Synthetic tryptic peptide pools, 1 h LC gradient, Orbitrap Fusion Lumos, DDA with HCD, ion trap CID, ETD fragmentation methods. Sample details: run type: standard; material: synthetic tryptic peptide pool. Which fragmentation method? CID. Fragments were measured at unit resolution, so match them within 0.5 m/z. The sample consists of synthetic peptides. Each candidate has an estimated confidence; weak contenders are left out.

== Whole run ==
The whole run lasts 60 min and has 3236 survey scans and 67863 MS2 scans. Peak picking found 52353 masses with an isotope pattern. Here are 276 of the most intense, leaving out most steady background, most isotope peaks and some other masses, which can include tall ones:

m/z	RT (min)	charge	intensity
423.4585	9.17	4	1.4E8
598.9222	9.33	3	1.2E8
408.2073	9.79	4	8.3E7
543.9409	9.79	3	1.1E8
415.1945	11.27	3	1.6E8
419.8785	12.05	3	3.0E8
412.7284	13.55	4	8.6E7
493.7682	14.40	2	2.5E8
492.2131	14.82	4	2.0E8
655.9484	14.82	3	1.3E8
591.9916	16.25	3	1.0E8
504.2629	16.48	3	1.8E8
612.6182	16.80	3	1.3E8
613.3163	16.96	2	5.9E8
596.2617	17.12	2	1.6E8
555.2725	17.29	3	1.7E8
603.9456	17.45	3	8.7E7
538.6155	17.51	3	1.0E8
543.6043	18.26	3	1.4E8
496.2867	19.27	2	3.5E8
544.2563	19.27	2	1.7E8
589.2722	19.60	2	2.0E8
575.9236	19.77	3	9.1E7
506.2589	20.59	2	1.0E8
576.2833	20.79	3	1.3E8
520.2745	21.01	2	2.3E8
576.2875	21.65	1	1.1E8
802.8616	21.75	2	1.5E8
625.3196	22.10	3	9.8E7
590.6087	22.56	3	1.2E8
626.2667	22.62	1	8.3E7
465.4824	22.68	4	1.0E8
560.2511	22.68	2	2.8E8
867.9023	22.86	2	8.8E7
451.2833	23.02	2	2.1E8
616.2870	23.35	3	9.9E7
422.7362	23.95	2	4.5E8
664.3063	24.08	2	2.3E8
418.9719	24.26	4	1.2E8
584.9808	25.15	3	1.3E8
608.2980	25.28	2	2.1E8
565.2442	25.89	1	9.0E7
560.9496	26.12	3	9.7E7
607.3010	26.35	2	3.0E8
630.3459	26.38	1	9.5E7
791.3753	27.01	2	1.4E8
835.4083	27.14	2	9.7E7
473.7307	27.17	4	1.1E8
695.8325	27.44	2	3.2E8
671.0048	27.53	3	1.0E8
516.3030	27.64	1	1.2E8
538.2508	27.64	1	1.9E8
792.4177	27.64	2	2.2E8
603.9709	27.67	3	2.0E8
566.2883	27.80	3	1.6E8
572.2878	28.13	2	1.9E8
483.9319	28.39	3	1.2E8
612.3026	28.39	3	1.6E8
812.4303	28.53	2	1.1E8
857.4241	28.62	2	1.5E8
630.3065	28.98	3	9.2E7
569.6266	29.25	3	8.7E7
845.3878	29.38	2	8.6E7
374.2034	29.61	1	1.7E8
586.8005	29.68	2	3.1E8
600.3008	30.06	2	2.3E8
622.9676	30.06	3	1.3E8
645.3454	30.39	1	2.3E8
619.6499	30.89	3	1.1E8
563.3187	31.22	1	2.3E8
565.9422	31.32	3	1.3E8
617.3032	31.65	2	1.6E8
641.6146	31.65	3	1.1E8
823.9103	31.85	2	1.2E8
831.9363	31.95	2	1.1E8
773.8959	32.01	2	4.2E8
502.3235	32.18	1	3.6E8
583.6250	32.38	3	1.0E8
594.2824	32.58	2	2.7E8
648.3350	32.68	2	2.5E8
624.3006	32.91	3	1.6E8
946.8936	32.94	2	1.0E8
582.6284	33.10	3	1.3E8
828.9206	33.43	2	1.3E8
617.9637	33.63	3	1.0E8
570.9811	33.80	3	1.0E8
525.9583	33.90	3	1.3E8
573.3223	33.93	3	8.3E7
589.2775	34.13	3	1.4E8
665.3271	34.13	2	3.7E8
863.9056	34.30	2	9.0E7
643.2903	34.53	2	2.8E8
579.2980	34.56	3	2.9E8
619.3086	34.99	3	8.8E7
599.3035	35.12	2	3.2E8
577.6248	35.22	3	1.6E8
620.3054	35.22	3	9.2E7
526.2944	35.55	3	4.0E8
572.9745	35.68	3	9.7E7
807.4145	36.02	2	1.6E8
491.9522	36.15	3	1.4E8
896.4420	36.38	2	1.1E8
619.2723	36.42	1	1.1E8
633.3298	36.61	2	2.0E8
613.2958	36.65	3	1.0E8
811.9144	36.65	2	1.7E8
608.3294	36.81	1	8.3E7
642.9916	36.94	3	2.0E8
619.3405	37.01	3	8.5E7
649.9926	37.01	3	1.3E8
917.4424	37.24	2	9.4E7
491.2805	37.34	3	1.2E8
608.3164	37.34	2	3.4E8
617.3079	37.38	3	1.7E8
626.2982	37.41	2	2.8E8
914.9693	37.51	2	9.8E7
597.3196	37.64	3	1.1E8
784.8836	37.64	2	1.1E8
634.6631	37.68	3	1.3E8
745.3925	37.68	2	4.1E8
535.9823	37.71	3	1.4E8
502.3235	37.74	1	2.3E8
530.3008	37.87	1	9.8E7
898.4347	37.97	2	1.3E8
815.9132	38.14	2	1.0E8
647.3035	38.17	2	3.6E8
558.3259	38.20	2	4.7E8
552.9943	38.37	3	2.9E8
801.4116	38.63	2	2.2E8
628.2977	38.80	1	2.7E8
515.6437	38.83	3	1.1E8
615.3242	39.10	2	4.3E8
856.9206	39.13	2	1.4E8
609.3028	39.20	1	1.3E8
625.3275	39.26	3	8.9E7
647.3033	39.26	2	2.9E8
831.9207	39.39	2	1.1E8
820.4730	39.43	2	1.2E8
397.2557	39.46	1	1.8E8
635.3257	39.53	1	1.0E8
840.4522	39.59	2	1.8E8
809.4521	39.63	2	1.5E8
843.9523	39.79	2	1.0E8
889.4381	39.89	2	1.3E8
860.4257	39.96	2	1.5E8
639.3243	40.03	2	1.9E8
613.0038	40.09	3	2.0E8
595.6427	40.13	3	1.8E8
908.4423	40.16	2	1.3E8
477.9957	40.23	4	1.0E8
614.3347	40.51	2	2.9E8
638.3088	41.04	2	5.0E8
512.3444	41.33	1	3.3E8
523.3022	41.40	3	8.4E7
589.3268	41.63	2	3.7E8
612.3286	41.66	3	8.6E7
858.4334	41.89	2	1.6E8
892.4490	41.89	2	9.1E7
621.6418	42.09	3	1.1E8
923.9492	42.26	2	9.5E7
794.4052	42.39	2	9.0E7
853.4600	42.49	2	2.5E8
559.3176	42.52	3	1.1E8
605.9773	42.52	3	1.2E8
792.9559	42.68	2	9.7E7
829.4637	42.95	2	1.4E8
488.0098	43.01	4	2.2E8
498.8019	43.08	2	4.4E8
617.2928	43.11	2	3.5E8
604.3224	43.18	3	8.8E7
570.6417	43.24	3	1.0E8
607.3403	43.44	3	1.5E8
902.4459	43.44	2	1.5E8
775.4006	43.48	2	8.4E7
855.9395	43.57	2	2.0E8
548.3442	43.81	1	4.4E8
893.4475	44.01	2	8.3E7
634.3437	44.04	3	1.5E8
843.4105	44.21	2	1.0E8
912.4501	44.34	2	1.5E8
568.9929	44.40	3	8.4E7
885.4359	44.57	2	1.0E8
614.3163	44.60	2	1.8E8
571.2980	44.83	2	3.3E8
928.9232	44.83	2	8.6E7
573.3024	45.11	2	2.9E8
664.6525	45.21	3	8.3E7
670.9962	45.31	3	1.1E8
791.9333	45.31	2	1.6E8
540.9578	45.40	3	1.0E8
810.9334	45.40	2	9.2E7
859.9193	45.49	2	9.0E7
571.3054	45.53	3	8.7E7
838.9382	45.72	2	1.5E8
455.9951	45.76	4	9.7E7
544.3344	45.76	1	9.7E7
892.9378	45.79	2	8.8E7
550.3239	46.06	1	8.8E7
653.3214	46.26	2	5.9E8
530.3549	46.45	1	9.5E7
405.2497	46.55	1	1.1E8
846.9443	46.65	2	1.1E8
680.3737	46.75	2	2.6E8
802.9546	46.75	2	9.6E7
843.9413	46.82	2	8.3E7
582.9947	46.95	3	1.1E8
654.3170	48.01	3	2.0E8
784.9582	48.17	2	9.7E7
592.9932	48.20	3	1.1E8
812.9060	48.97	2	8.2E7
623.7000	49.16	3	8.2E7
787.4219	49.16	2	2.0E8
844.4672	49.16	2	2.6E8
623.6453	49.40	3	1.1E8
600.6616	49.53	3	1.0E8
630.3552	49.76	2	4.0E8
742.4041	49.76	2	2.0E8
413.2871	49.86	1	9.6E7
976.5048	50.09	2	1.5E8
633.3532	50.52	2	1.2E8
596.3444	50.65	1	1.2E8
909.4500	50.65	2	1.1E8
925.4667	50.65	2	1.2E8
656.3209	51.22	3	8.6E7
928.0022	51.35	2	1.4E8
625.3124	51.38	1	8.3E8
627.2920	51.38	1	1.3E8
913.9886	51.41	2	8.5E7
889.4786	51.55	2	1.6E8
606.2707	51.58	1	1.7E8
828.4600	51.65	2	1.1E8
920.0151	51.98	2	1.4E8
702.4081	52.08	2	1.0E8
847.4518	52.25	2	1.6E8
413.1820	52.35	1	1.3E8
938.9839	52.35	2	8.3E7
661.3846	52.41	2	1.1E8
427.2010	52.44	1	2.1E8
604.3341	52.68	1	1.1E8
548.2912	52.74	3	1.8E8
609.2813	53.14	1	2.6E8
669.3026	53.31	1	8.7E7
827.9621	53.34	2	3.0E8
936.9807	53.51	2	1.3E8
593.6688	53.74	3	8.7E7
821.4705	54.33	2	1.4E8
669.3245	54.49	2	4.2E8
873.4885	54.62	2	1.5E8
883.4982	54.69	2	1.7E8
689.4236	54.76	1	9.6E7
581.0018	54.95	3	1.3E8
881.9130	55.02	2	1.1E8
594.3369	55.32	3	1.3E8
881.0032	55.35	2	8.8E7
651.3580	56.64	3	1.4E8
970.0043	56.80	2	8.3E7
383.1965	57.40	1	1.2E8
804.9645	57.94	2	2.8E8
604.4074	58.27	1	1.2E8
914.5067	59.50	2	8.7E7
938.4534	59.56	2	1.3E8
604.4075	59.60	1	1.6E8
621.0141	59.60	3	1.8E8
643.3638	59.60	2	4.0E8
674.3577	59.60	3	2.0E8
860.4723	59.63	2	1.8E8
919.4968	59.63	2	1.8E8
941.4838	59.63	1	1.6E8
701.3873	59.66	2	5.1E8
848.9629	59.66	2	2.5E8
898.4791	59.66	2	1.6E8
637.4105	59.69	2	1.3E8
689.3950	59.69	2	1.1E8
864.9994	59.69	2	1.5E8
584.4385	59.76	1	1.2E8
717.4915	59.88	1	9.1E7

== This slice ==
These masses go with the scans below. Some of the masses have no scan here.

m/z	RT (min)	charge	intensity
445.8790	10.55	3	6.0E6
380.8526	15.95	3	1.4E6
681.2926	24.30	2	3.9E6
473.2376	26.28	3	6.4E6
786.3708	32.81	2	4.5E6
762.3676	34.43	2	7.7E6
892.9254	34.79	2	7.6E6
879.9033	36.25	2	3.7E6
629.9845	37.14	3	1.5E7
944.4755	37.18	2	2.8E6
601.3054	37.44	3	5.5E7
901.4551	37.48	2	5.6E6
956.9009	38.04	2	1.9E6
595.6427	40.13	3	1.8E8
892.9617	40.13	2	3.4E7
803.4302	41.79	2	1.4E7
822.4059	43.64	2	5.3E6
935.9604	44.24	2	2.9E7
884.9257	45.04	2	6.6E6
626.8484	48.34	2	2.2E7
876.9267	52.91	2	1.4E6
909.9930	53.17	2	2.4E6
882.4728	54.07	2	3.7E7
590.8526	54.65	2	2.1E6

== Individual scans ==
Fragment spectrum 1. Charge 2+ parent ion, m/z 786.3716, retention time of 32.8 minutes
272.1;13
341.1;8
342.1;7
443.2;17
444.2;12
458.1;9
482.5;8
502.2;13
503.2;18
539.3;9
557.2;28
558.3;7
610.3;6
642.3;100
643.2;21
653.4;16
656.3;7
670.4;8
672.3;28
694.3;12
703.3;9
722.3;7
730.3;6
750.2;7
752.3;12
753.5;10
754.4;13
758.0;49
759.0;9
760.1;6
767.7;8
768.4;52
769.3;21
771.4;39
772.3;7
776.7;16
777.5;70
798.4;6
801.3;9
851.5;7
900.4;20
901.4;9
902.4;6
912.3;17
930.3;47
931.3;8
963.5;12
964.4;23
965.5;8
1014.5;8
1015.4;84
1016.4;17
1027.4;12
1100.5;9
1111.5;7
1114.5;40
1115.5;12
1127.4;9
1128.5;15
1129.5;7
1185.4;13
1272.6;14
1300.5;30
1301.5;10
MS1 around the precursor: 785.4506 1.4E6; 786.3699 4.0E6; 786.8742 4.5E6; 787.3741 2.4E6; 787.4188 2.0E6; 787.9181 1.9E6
Peaks accounted for:
- y5, 642.3
- y8, 1015.4
- parent-18(2+), 777.5
- b9, 930.3
- y9, 1114.5
- y6, 771.4
- b12, 1300.5
- b7 or y12(2+), 672.3
- b6, 557.2
- y5 13C, 643.2
- y7, 900.4
- b9-18, 912.3
- y8 13C, 1016.4
- y11, 1272.6
- y2 or a3, 272.1
- y10, 1185.4
- y6-17, 754.4
- b10, 1027.4
- y9 13C, 1115.5
- b12 13C, 1301.5
- b8, 801.3
- y7 13C, 901.4
- b6-18, 539.3
- b5, 458.1
- b9 13C, 931.3
- y6 13C, 772.3
- b6 13C, 558.3
Assignment: LDASAVDEEPC[+57.0215]LPR
Confidence: high, 99%
Next best: n/a

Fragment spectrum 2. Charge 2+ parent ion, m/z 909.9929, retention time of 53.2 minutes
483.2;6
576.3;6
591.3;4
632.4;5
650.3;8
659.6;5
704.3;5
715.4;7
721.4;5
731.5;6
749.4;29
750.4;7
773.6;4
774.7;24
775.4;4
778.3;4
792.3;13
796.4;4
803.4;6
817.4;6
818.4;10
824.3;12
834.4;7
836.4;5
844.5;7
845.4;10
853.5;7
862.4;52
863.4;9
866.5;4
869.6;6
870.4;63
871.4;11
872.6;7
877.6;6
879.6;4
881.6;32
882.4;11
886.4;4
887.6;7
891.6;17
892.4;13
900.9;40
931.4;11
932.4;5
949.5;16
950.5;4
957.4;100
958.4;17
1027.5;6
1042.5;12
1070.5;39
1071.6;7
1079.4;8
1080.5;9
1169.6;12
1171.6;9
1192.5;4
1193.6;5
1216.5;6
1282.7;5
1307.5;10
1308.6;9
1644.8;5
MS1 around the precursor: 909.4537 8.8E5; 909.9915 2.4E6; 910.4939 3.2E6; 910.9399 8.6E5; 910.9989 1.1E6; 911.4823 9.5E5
Peaks accounted for:
- y8, 957.4
- y7, 870.4
- b7, 862.4
- parent-18(2+), 900.9
- y9, 1070.5
- b6, 749.4
- y8 13C, 958.4
- b8, 949.5
- y10, 1169.6
- y7 13C, 871.4
- b8-18, 931.4
- y14(2+) or b7-17, 845.4
- b7 13C, 863.4
- b5, 650.3
- b7-18, 844.5
- b6 13C, 750.4
- a7, 834.4
- y12(2+), 715.4
- y9 13C, 1071.6
- b6-18, 731.5
- b8-18 13C, 932.4
- a6, 721.4
- y11, 1282.7
- b14, 1644.8
- b5-18, 632.4
- b8 13C, 950.5
Assignment: EFIFLVLSPNQEVQR
Confidence: high, 99%
Next best: n/a

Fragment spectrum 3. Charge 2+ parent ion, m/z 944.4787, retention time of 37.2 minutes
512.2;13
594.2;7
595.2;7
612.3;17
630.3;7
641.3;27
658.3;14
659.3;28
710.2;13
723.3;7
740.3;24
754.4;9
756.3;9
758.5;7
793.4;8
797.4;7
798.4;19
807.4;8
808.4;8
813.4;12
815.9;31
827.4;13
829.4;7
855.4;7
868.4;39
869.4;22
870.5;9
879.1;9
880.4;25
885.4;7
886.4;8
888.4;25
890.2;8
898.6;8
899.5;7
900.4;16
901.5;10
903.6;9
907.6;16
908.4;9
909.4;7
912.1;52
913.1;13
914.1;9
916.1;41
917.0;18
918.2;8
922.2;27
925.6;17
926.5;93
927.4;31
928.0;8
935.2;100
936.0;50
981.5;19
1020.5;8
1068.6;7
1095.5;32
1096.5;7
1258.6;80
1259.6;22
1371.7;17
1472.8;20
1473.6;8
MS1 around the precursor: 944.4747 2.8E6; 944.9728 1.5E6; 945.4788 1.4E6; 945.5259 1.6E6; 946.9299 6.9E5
Peaks accounted for:
- parent-18(2+), 935.2
- y10, 1258.6
- y7, 868.4
- y9, 1095.5
- y14(2+), 815.9
- y5, 641.3
- y7 13C, 869.4
- y10 13C, 1259.6
- y12, 1472.8
- y8, 981.5
- y11, 1371.7
- b6-18, 612.3
- y4, 512.2
- y6, 754.4
- b7, 793.4
- b9, 1020.5
- y12 13C, 1473.6
- y15-18(2+), 855.4
- y9 13C, 1096.5
- b6, 630.3
Assignment: C[+57.0215]PSATIYNINIESHLR
Confidence: fairly high, 90%
Next best: n/a

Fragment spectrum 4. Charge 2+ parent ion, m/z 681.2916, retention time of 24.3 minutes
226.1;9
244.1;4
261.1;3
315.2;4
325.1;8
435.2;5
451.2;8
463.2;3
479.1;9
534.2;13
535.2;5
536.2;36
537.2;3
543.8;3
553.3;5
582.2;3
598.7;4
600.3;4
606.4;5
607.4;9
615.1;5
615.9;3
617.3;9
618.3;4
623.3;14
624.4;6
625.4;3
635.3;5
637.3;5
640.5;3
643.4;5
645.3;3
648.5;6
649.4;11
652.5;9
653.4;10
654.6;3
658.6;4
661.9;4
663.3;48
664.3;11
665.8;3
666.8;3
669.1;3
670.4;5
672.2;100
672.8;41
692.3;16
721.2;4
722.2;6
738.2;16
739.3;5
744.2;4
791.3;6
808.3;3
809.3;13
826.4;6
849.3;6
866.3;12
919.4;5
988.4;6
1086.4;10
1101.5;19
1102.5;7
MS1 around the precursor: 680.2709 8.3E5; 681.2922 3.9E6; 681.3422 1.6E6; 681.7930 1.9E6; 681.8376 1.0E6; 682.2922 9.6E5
Peaks accounted for:
- parent-18(2+), 672.2
- y5, 536.2
- y7, 738.2
- y6, 623.3
- b7-17, 809.3
- y8, 866.3
- y10, 1086.4
- y11(2+), 617.3
- b4-17, 479.1
- b5-17, 607.4
- y8-17, 849.3
- b7, 826.4
- y6 13C, 624.4
- b6-17, 722.2
- b6, 739.3
- b3-18, 315.2
- b6-18, 721.2
- y10(2+), 543.8
- y5 13C, 537.2
- b7-18, 808.3
Assignment: QFGYQDSPGPHE
Confidence: high, 99%
Next best: n/a

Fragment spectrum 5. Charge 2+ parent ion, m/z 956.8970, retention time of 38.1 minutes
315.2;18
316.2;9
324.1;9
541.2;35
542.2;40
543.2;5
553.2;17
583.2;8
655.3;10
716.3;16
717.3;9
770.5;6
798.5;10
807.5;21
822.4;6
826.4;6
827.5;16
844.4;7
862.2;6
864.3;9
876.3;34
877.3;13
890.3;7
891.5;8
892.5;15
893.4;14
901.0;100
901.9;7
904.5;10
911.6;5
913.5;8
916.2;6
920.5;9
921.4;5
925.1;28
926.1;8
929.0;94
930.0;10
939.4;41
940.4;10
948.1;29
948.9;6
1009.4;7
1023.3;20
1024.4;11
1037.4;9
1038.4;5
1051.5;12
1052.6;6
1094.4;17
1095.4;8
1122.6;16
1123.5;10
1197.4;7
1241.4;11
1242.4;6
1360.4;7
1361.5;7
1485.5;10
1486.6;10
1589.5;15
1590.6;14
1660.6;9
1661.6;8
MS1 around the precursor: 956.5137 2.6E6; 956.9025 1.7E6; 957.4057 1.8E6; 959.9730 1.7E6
Peaks accounted for:
- y7, 876.3
- parent-18(2+), 948.1
- y13(2+), 807.5
- y8, 1023.3
- y9, 1094.4
- y5, 553.2
- y6, 716.3
- b12, 1589.5
- b12 13C, 1590.6
- y7 13C, 877.3
- y10, 1241.4
- y8 13C, 1024.4
- y12 13C, 1486.6
- b5-17, 655.3
- y12, 1485.5
- y6 13C, 717.3
- y3, 324.1
- b8, 1037.4
- b13, 1660.6
- y9 13C, 1095.4
- b13 13C, 1661.6
- a8, 1009.4
- b9, 1197.4
- b10, 1360.4
- b7, 890.3
- b10 13C, 1361.5
- a7, 862.2
- y10 13C, 1242.4
- b8 13C, 1038.4
- b4, 543.2
Assignment: WLQDEM[+15.9949]AFC[+57.0215]YTQAPH
Confidence: fairly high, 90%
Next best: n/a

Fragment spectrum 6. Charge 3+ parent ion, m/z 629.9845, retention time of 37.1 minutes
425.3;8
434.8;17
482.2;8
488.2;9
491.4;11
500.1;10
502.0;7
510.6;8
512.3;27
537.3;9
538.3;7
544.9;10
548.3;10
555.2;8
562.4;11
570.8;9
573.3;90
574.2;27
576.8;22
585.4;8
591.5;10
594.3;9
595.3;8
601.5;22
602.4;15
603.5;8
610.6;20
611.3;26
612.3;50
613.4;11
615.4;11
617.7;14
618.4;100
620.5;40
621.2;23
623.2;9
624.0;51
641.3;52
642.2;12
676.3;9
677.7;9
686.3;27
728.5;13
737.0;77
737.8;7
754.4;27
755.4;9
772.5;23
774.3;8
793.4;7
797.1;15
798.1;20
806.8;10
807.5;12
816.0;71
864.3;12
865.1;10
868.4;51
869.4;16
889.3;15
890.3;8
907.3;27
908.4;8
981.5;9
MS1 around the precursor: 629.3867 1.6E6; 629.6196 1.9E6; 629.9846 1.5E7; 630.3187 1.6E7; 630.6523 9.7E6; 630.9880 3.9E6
The same neutral mass as scan 3, at another charge and at about the same time. Recurring here: scan 3's b7, y4, y5, y6, y7, y8 and y14(2+).
Peaks accounted for:
- y12(2+), 737.0
- y14(2+), 816.0
- y5, 641.3
- parent-18(3+), 624.0
- y7, 868.4
- b6-18, 612.3
- y4, 512.3
- b8, 907.3
- y6, 754.4
- y11(2+), 686.3
- y13(2+), 772.5
- y7 13C, 869.4
- b8-18, 889.3
- y5 13C, 642.2
- b6-18 13C, 613.4
- y8(2+), 491.4
- y9(2+), 548.3
- y8, 981.5
- y6 13C, 755.4
- b8 13C, 908.4
- y3, 425.3
- b9(2+), 510.6
- b7, 793.4
Assignment: C[+57.0215]PSATIYNINIESHLR
Confidence: high, 99%
Next best: n/a

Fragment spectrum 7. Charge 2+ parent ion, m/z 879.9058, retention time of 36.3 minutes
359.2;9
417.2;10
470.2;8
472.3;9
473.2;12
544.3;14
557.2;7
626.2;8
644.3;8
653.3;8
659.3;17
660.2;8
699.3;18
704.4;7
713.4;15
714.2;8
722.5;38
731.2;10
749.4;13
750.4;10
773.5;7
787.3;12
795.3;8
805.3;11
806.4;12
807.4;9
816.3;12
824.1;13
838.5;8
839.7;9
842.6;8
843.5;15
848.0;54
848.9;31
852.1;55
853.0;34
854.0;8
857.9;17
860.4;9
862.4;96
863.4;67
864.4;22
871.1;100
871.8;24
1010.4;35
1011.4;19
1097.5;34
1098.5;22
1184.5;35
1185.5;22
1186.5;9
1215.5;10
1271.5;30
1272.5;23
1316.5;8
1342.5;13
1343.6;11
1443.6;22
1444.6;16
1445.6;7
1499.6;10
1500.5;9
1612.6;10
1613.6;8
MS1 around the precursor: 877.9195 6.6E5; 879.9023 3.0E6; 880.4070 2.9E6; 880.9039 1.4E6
Peaks accounted for:
- parent-18(2+), 871.1
- y8, 863.4
- y14(2+), 722.5
- y9, 1010.4
- y11, 1184.5
- y10, 1097.5
- y12, 1271.5
- y12 13C, 1272.5
- y14, 1443.6
- y10 13C, 1098.5
- y11 13C, 1185.5
- y8 13C, 864.4
- y9 13C, 1011.4
- y6, 659.3
- y14 13C, 1444.6
- y14-18(2+), 713.4
- y5, 544.3
- y13, 1342.5
- b7, 749.4
- y7, 806.4
- y4, 473.2
- y15(2+), 787.3
- y13 13C, 1343.6
- b7-18, 731.2
- b14, 1499.6
- b11, 1215.5
- b3, 417.2
- b15, 1612.6
- y3, 359.2
- b14 13C, 1500.5
- y6 13C, 660.2
- b6-18, 644.3
- b15 13C, 1613.6
- b4-18, 470.2
- b5-18, 557.2
Assignment: WETASSSFGM[+15.9949]DANVLK
Confidence: high, 99%
Next best: n/a

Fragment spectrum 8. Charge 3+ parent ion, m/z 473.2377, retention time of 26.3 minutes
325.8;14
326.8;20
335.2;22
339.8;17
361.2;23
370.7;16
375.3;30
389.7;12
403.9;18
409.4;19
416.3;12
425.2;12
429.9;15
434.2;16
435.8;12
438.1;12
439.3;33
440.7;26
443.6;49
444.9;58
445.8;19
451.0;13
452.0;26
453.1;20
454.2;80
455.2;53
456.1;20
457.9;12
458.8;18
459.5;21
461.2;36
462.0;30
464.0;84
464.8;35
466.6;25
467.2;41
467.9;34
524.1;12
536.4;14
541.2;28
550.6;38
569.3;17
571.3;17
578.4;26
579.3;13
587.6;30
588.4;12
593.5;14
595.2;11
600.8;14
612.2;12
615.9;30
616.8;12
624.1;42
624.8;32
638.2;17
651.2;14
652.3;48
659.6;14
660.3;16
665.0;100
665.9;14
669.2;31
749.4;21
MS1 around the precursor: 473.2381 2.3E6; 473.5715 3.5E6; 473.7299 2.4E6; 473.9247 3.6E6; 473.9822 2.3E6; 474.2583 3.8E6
Peaks accounted for:
- b13(2+), 665.0
- y12(2+), 624.1
- b10(2+), 467.9
- b9(2+), 439.3
- y7, 669.2
- b7(2+), 375.3
- y5, 541.2
- y7(2+), 335.2
- b7, 749.4
- b8(2+), 403.9
- y8(2+), 370.7
- b11(2+), 536.4
- b12(2+), 600.8
- y6, 612.2
Assignment: VALHWAAGAGHEQA
Confidence: high, 99%
Next best: n/a

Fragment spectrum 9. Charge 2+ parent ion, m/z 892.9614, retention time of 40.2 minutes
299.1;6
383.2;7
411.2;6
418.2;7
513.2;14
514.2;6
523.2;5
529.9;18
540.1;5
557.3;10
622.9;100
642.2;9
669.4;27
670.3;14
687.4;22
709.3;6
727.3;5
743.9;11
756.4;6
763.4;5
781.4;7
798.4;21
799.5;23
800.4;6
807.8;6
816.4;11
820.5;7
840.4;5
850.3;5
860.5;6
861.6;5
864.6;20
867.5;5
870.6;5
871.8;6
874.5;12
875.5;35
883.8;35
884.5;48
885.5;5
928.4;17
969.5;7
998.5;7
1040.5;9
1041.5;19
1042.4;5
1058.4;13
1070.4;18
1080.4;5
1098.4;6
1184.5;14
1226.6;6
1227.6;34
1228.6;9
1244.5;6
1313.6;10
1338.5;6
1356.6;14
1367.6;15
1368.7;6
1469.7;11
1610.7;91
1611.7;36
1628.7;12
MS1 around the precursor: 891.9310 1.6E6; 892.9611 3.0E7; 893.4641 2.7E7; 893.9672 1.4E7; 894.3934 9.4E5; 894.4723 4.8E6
Peaks accounted for:
- y10(2+), 622.9
- b14, 1610.7
- b14 13C, 1611.7
- parent-18(2+), 883.8
- y5-18, 669.4
- y5 or y11(2+), 687.4
- y6-18, 798.4
- y14(2+), 864.6
- y8-17, 1041.5
- a10, 1070.4
- y8(2+), 529.9
- y7-17, 928.4
- b12, 1367.6
- a5, 513.2
- y5-18 13C, 670.3
- y11-17, 1356.6
- y8, 1058.4
- y6, 816.4
- y12-17, 1469.7
- y12(2+), 743.9
- y8-18, 1040.5
- b9, 969.5
- y3, 418.2
- y10, 1244.5
- y10-18, 1226.6
- b12 13C, 1368.7
- b10, 1098.4
- b7-18, 709.3
- y13(2+), 807.8
- b3, 299.1
- b7, 727.3
- b5-18, 523.2
- y8-17 13C, 1042.4
- b10-18, 1080.4
- b8, 840.4
Assignment: GLQLEGELEELRQDR
Confidence: high, 99%
Next best: n/a

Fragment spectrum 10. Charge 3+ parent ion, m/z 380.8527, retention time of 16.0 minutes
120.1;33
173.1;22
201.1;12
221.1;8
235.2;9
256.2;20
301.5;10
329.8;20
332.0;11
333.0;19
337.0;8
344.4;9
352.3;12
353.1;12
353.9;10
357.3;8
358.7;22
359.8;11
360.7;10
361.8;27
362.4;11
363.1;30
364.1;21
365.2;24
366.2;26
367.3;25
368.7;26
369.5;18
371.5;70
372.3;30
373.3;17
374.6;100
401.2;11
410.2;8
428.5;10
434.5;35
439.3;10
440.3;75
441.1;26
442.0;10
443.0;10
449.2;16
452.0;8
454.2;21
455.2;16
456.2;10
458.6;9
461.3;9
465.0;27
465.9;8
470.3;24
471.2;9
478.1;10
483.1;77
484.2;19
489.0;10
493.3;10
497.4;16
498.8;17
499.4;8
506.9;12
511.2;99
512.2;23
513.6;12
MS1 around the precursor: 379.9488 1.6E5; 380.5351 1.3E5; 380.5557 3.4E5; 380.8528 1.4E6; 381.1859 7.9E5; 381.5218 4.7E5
Peaks accounted for:
- y5, 511.2
- b4, 483.1
- imm(F), 120.1
- y5 13C, 512.2
- y4, 454.2
- y6(2+), 329.8
- y5(2+), 256.2
- b4 13C, 484.2
Assignment: HEDTFGGHLK
Confidence: high, 99%
Next best: n/a

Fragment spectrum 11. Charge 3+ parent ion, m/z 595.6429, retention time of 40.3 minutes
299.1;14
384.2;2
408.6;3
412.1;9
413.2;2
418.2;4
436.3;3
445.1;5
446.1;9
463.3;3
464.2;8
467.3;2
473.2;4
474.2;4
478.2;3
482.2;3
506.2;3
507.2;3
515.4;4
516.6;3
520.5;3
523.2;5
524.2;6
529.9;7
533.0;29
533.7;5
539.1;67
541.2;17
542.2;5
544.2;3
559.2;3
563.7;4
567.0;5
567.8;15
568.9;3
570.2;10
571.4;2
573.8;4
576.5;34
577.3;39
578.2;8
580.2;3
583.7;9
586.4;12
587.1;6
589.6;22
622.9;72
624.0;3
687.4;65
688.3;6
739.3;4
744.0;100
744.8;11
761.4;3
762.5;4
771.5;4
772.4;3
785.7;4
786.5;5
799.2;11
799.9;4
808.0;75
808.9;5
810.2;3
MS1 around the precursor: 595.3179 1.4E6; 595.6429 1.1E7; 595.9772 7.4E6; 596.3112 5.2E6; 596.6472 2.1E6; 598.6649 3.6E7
Same neutral mass as scan 9, at another charge and at about the same time. Recurring here: scan 9's b3, y3, y10(2+), y12(2+) and y13(2+).
Peaks accounted for:
- y12(2+), 744.0
- y13(2+), 808.0
- y10(2+), 622.9
- y13(3+), 539.1
- y5 or y11(2+), 687.4
- parent-18(3+), 589.6
- b5, 541.2
- b3, 299.1
- a6, 570.2
- b4, 412.1
- b5 13C, 542.2
- y3, 418.2
- b4 13C, 413.2
Assignment: GLQLEGELEELRQDR
Confidence: high, 99%
Next best: n/a

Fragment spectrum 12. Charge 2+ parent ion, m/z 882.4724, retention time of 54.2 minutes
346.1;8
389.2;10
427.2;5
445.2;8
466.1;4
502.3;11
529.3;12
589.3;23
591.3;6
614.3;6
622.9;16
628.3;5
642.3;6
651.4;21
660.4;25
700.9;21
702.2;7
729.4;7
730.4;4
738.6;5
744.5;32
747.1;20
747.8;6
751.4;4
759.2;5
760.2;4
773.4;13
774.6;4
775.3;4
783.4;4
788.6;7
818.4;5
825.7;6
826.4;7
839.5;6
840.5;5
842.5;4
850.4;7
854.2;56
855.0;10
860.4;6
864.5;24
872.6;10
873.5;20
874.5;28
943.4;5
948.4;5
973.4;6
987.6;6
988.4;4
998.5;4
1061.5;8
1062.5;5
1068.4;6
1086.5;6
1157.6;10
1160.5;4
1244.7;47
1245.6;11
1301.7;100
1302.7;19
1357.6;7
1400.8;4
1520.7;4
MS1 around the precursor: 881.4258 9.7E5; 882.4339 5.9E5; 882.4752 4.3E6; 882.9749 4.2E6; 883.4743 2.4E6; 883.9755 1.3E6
Peaks accounted for:
- y12, 1301.7
- y11, 1244.7
- y14(2+), 744.5
- y8, 874.5
- y6, 660.4
- y5 or a6, 589.3
- y13(2+), 700.9
- y12(2+), 651.4
- parent-18(2+), 873.5
- y12 13C, 1302.7
- y11(2+), 622.9
- y7, 773.4
- y4, 502.3
- y11 13C, 1245.6
- y3, 389.2
- b11-18, 1157.6
- b3-18, 346.1
- b4-18, 445.2
- b13-18, 1357.6
- y9, 987.6
- b9-18, 973.4
- b10-18, 1086.5
- b7-18, 759.2
- y7 13C, 774.6
- y13, 1400.8
- y9 13C, 988.4
Assignment: EFSVGPC[+57.0215]LTLASLTLR
Confidence: high, 99%
Next best: n/a

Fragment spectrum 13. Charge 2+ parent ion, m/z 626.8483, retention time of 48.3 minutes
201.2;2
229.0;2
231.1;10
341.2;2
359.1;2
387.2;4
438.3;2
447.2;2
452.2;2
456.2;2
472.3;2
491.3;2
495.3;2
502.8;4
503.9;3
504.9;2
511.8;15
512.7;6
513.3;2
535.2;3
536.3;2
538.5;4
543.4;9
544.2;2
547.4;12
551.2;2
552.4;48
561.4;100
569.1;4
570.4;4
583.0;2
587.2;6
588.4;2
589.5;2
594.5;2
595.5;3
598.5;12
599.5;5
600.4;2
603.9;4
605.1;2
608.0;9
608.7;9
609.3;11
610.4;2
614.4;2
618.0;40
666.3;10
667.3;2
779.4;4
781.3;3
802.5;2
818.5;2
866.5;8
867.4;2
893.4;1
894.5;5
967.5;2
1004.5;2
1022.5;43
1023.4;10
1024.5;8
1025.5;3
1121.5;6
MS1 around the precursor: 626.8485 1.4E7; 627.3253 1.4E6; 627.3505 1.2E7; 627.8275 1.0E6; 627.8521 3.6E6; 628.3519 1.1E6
Peaks accounted for:
- b11(2+), 561.4
- b11-18(2+), 552.4
- b10, 1022.5
- parent-18(2+), 618.0
- b10(2+), 511.8
- y5, 609.3
- b10 13C, 1023.4
- y2, 231.1
- y6, 666.3
- y8, 866.5
- b6, 587.2
- b11, 1121.5
- b9, 894.5
- y7, 779.4
- b4, 387.2
- b8, 781.3
- a2, 201.2
- b2, 229.0
- b5-18, 456.2
- b6 13C, 588.4
- y5 13C, 610.4
- y6 13C, 667.3
- y3-18, 341.2
- y4, 472.3
- b10-18, 1004.5
- y8 13C, 867.4
Assignment: DLGTSLGHLQVL
Confidence: high, 99%
Next best: n/a

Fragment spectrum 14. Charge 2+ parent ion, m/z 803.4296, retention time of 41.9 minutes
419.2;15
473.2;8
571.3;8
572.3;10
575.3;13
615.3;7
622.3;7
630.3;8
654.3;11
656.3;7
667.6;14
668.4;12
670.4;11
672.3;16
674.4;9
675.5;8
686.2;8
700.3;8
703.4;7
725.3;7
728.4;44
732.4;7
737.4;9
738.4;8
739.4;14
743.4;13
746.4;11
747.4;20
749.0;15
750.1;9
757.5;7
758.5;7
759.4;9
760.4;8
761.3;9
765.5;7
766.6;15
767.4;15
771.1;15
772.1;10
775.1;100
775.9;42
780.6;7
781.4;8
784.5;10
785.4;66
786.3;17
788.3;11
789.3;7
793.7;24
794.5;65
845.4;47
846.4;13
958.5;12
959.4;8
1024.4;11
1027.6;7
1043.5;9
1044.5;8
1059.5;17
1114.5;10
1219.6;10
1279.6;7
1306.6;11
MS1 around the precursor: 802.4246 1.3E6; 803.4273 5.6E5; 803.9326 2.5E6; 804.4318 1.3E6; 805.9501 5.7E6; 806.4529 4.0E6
Peaks accounted for:
- parent-18(2+), 794.5
- y8, 845.4
- y10, 1059.5
- b7-18, 743.4
- y5, 575.3
- y8 13C, 846.4
- y9, 958.5
- y7, 788.3
- y12, 1306.6
- y11, 1219.6
- b7, 761.3
- y6, 674.4
- b6-18, 630.3
- y9 13C, 959.4
- y13(2+), 703.4
- y6-18, 656.3
- y7 13C, 789.3
Assignment: ISVSC[+57.0215]TIGNVDTVLK
Confidence: high, 99%
Next best: n/a

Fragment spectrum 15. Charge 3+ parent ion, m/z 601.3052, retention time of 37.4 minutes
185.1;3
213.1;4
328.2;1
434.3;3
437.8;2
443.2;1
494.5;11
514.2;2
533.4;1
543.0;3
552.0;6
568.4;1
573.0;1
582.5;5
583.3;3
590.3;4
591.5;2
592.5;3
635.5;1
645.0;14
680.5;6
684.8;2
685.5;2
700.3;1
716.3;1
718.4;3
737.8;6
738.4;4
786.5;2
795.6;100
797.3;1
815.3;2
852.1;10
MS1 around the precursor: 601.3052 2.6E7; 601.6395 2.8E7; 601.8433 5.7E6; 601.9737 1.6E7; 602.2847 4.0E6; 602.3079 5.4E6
Peaks accounted for:
- y14(2+), 795.6
- y11(2+), 645.0
- y9(2+), 494.5
- y15(2+), 852.1
- y13(2+), 737.8
- y12(2+), 680.5
- y10(2+), 552.0
- y5, 590.3
- b2, 213.1
- y7, 718.4
- a2, 185.1
- y3, 434.3
- y8(2+), 437.8
- b13(2+), 684.8
- b7, 815.3
- b5, 514.2
- b3, 328.2
- b4, 443.2
Assignment: VLDDAWDLRGAGVVC[+57.0215]R
Confidence: high, 99%
Next best: n/a

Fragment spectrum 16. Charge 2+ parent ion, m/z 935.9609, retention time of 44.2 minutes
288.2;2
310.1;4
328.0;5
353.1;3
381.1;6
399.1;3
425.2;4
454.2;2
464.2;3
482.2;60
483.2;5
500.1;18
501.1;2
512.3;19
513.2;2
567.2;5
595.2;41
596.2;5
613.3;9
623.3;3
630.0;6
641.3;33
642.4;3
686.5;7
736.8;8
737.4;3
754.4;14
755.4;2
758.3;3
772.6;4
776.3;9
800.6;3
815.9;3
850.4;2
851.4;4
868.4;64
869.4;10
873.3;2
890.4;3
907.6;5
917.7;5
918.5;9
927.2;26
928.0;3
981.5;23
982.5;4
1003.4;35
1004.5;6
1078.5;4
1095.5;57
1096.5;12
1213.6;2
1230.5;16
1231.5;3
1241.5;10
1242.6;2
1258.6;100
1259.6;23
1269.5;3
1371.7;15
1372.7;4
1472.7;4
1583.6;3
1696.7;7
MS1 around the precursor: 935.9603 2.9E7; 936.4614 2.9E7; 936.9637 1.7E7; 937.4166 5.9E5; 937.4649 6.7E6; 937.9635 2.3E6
Compared with scan 6, the neutral mass is about 17.02 Da lighter. The peaks in common include scan 6's y4, y5, y6, y7, y8, y11(2+), y13(2+) and y14(2+). Shifted by that mass: scan 6's b7 to 776.3, b8 to 890.4.
Peaks accounted for:
- y10, 1258.6
- y7, 868.4
- b5-18 or y8-18(2+), 482.2
- y9, 1095.5
- b6-18, 595.2
- b9, 1003.4
- y5, 641.3
- parent-18(2+), 927.2
- y8, 981.5
- y10 13C, 1259.6
- y4, 512.3
- b5, 500.1
- b11, 1230.5
- y11, 1371.7
- y6, 754.4
- y9 13C, 1096.5
- y7 13C, 869.4
- y10-17, 1241.5
- b6, 613.3
- b7, 776.3
- y11(2+), 686.5
- b15, 1696.7
- b4-18, 381.1
- y10(2+), 630.0
- b9 13C, 1004.5
- b3, 328.0
- y9-17, 1078.5
- y12, 1472.7
- y8 13C, 982.5
- y3, 425.2
- y13(2+), 772.6
- y7-17, 851.4
- y11 13C, 1372.7
- b3-18, 310.1
- y5 13C, 642.4
- b7-18, 758.3
- b11 13C, 1231.5
- b4, 399.1
- b8, 890.4
- y14(2+), 815.9
- y5-18, 623.3
- b14, 1583.6
- y6-17, 737.4
- b11-17, 1213.6
- b5 13C, 501.1
- y6 13C, 755.4
- y7-18, 850.4
- b8-17, 873.3
- y10-17 13C, 1242.6
- y4 13C, 513.2
- y2, 288.2
Assignment: C[+39.9949]PSATIYNINIESHLR
Confidence: medium, 75%
Next best: n/a

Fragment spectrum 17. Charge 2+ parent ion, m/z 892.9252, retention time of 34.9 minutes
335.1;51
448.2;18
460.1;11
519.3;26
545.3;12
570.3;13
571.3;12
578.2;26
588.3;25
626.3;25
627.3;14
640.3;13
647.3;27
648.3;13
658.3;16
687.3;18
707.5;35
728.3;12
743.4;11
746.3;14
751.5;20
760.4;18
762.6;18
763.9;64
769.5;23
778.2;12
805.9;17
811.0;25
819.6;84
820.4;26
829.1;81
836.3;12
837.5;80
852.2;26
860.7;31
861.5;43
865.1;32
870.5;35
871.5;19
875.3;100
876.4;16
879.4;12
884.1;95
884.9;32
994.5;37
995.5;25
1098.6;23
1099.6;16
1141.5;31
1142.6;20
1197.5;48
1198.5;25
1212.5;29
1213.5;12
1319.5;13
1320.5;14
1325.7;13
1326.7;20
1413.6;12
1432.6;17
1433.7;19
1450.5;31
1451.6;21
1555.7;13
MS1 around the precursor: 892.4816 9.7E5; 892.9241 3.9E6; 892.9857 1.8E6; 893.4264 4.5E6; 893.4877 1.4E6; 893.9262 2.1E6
Peaks accounted for:
- parent-18(2+), 884.1
- y14(2+), 763.9
- y3, 335.1
- y9, 994.5
- y13(2+), 707.5
- b13, 1450.5
- y10, 1141.5
- y11, 1212.5
- y6, 647.3
- y5, 519.3
- b6-18, 626.3
- y9 13C, 995.5
- b13 13C, 1451.6
- y12, 1326.7
- y10 13C, 1142.6
- y4, 448.2
- y7, 760.4
- b13-18, 1432.6
- b12-17, 1320.5
- y6 13C, 648.3
- b12-18, 1319.5
- y11 13C, 1213.5
- y13, 1413.6
- a5, 545.3
- y7-17, 743.4
Assignment: EELSNAM[+15.9949]SM[+15.9949]IQAITSK
Confidence: high, 99%
Next best: n/a

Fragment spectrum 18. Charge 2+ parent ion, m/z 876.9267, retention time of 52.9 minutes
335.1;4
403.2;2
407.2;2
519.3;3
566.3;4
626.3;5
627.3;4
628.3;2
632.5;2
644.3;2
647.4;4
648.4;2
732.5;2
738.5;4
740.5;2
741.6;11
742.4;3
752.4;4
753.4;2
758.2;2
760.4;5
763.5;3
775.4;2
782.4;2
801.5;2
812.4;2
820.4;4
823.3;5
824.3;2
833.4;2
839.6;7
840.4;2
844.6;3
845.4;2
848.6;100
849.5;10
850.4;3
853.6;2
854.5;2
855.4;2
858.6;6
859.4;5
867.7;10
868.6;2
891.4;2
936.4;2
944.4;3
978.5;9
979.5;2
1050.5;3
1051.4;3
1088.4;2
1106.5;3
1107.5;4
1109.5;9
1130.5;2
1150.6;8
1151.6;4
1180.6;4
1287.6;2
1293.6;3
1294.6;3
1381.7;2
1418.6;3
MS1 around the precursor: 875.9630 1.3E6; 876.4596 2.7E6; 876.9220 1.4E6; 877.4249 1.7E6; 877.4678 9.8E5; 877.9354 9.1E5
Compared with scan 17, the neutral mass is about 32.00 Da lighter. Recurring here: that scan's y3, y5, y6 and y7. Moved by the same mass: scan 17's b13 to 1418.6, y10 to 1109.5, y11 to 1180.6, y12 to 1294.6, y13 to 1381.7.
Peaks accounted for:
- parent-18(2+), 867.7
- y9, 978.5
- y10, 1109.5
- b6-18, 626.3
- y7, 760.4
- y6, 647.4
- y11, 1180.6
- y3, 335.1
- b13, 1418.6
- y12, 1294.6
- b10, 1106.5
- y5, 519.3
- y8, 891.4
- y13, 1381.7
- y9 13C, 979.5
- b7-17, 758.2
- y15(2+), 812.4
- b12-18, 1287.6
- b10-18, 1088.4
- y6 13C, 648.4
- b6, 644.3
Assignment: EELSNAMSMIQAITSK
Confidence: high, 99%
Next best: n/a

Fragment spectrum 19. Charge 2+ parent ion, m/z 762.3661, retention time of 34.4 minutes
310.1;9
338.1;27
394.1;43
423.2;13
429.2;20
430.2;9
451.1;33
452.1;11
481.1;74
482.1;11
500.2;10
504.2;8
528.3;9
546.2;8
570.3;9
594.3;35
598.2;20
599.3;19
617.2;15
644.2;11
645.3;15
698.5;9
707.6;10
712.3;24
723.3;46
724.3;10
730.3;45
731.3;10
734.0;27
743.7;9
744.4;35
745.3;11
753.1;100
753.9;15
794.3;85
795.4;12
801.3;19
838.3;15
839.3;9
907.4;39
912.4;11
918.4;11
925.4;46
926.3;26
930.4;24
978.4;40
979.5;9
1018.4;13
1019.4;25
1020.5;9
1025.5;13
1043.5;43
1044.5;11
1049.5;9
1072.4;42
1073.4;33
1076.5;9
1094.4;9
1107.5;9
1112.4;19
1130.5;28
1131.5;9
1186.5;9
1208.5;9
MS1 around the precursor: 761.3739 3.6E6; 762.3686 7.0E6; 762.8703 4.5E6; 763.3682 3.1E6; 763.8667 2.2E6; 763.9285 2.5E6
Peaks accounted for:
- parent-18(2+), 753.1
- y7, 794.3
- y4, 481.1
- y6, 723.3
- b7, 730.3
- y3, 394.1
- b10, 1043.5
- y9, 978.4
- y8, 907.4
- y5, 594.3
- b11, 1130.5
- b7-18, 712.3
- b9, 930.4
- b8, 801.3
- b11-18, 1112.4
- b6, 617.2
- b10-18, 1025.5
- y7 13C, 795.4
- b9-18, 912.4
- y4 13C, 482.1
- b10 13C, 1044.5
- y6 13C, 724.3
- b7 13C, 731.3
- y9 13C, 979.5
- y11, 1208.5
- y10, 1107.5
- b5-18, 528.3
- b11 13C, 1131.5
- b5, 546.2
Assignment: VSETEAIAELSC[+57.0215]SK
Confidence: high, 99%
Next best: n/a

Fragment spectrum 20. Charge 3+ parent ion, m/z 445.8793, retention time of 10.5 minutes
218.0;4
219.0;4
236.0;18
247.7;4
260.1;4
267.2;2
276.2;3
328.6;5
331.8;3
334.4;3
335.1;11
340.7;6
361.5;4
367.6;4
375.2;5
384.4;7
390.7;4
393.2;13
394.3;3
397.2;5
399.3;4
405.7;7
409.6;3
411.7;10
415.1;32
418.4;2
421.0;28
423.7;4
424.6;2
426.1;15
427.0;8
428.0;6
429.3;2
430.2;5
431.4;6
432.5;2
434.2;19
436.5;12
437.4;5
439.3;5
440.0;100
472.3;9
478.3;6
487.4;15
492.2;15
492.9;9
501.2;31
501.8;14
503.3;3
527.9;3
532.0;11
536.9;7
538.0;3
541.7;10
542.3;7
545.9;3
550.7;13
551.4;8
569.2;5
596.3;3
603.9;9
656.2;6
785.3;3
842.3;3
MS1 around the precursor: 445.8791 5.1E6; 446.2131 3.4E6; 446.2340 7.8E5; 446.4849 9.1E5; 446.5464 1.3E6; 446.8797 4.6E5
Peaks accounted for:
- parent-18(3+), 440.0
- b9(2+), 501.2
- y2, 236.0
- b9-18(2+), 492.2
- b10(2+), 550.7
- b3 or y7(2+), 393.2
- y10-18(2+), 532.0
- y3, 335.1
- b10-18(2+), 541.7
- y4 or y9(2+), 472.3
- b6(2+), 340.7
- y6, 656.2
- y5, 569.2
- y6(2+), 328.6
- y2-18, 218.0
- y8, 842.3
- y7, 785.3
Assignment: RVHTGESPHVC[+57.0215]G
Confidence: high, 99%
Next best: n/a

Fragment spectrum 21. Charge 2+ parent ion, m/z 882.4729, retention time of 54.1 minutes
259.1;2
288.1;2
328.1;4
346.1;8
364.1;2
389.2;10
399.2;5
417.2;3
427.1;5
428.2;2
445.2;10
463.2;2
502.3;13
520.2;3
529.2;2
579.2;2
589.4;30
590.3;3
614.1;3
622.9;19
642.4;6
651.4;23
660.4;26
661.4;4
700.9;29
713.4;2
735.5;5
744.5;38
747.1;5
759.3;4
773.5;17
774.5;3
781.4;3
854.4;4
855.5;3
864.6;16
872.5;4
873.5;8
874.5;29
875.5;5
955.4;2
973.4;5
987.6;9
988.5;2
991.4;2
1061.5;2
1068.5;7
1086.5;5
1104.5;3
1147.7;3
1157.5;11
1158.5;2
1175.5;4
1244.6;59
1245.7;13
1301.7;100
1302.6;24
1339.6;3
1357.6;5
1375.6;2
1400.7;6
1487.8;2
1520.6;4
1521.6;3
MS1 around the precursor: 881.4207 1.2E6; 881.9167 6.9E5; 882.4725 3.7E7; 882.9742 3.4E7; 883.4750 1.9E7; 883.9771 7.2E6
Same precursor as scan 12 and at about the same time. Shared peaks include that scan's y9, y11, y11(2+), y12, y12(2+), y13, y13(2+) and y14(2+).
Peaks accounted for:
- y12, 1301.7
- y11, 1244.6
- y14(2+), 744.5
- y5, 589.4
- y13(2+), 700.9
- y8, 874.5
- y6, 660.4
- y12 13C, 1302.6
- y12(2+), 651.4
- y11(2+), 622.9
- y7, 773.5
- y11 13C, 1245.7
- y4, 502.3
- b11-18, 1157.5
- y3, 389.2
- b4-18, 445.2
- y9, 987.6
- parent-18(2+), 873.5
- b3-18, 346.1
- y13, 1400.7
- y8 13C, 875.5
- b9-18, 973.4
- b10-18, 1086.5
- b13-18, 1357.6
- b11, 1175.5
- b7-18, 759.3
- y6 13C, 661.4
- y5 13C, 590.3
- b5, 520.2
- y7 13C, 774.5
- b10, 1104.5
- y10, 1147.7
- y9 13C, 988.5
- y2, 288.1
- y14, 1487.8
- b9, 991.4
- b11-18 13C, 1158.5
- b2-18, 259.1
- b13, 1375.6
- b4, 463.2
- b3, 364.1
Assignment: EFSVGPC[+57.0215]LTLASLTLR
Confidence: high, 99%
Next best: n/a

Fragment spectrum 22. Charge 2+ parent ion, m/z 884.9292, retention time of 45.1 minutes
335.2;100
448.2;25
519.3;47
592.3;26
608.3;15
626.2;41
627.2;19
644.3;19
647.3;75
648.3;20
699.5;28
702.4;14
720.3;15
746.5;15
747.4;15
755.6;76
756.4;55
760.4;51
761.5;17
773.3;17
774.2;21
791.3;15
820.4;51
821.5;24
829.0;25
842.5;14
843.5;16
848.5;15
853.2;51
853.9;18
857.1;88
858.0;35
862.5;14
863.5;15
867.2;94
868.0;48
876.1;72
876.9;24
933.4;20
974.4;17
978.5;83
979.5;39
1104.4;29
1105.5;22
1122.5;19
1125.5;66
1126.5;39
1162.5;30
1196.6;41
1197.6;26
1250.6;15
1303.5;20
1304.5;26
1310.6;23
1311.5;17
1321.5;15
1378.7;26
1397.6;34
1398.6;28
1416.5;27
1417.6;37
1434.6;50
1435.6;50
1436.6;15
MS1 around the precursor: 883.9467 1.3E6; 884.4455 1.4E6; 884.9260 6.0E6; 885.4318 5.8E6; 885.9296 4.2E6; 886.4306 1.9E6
Relative to scan 17, the neutral mass is about 15.99 Da lighter. Shared peaks include that scan's y3, y4, y5, y6 and y7. Shifted by that mass: scan 17's b13 to 1434.6, y9 to 978.5, y10 to 1125.5, y11 to 1196.6, y12 to 1310.6.
Peaks accounted for:
- y3, 335.2
- y9, 978.5
- y6, 647.3
- parent-18(2+), 876.1
- y10, 1125.5
- y14(2+), 756.4
- y7, 760.4
- y15(2+), 820.4
- b13 13C, 1435.6
- b13, 1434.6
- y5, 519.3
- b6-18, 626.2
- y11, 1196.6
- y10 13C, 1126.5
- y9 13C, 979.5
- b13-17, 1417.6
- y13, 1397.6
- b10-18, 1104.4
- y13 13C, 1398.6
- y13(2+), 699.5
- b13-18, 1416.5
- y11 13C, 1197.6
- b12-17, 1304.5
- y4, 448.2
- y12, 1310.6
- b10-18 13C, 1105.5
- b7-17, 774.2
- y6 13C, 648.3
- b12-18, 1303.5
- b10, 1122.5
- b6, 644.3
- y7 13C, 761.5
- y12 13C, 1311.5
- b7-18, 773.3
- b12, 1321.5
- b11, 1250.6
- b7, 791.3
Assignment: EELSNAM[+15.9949]SMIQAITSK
Confidence: high, 99%
Next best: n/a

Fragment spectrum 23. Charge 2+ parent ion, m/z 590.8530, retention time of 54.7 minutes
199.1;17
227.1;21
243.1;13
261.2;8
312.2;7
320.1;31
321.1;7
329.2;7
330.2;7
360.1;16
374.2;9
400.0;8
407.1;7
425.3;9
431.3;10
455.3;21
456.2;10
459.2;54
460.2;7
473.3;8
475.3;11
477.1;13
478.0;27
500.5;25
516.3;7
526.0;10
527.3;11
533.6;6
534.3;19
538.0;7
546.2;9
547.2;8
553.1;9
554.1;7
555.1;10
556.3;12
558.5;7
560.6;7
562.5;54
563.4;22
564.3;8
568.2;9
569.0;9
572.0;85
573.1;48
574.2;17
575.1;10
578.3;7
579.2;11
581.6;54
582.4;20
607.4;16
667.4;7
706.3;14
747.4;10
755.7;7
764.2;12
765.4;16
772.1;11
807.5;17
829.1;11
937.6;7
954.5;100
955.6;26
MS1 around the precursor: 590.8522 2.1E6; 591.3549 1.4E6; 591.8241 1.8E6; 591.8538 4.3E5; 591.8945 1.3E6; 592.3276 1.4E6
Peaks accounted for:
- y8, 954.5
- parent-18(2+), 581.6
- y4 or y8(2+), 478.0
- y8 13C, 955.6
- b2, 227.1
- y9(2+), 534.3
- y7, 807.5
- a2, 199.1
- y5, 607.4
- y6, 706.3
- y2-17, 243.1
- b5-18, 556.3
- b4, 475.3
- b3, 374.2
- y3, 407.1
Assignment: IIFTVEAFLK
Confidence: high, 99%
Next best: n/a

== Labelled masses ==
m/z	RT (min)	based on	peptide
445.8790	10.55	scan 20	RVHTGESPHVC[+57.0215]G
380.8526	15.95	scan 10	HEDTFGGHLK
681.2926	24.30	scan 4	QFGYQDSPGPHE
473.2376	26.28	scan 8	VALHWAAGAGHEQA
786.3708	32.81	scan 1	LDASAVDEEPC[+57.0215]LPR
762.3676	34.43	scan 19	VSETEAIAELSC[+57.0215]SK
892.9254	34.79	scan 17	EELSNAM[+15.9949]SM[+15.9949]IQAITSK
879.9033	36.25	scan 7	WETASSSFGM[+15.9949]DANVLK
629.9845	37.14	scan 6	C[+57.0215]PSATIYNINIESHLR
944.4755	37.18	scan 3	C[+57.0215]PSATIYNINIESHLR
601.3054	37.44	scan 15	VLDDAWDLRGAGVVC[+57.0215]R
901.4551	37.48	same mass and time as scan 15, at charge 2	VLDDAWDLRGAGVVC[+57.0215]R
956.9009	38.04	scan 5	WLQDEM[+15.9949]AFC[+57.0215]YTQAPH
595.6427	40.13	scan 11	GLQLEGELEELRQDR
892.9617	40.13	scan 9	GLQLEGELEELRQDR
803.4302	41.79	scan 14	ISVSC[+57.0215]TIGNVDTVLK
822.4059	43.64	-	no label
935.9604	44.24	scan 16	C[+39.9949]PSATIYNINIESHLR (uncertain)
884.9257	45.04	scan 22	EELSNAM[+15.9949]SMIQAITSK
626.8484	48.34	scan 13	DLGTSLGHLQVL
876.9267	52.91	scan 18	EELSNAMSMIQAITSK
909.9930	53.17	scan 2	EFIFLVLSPNQEVQR
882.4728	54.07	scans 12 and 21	EFSVGPC[+57.0215]LTLASLTLR
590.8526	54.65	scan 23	IIFTVEAFLK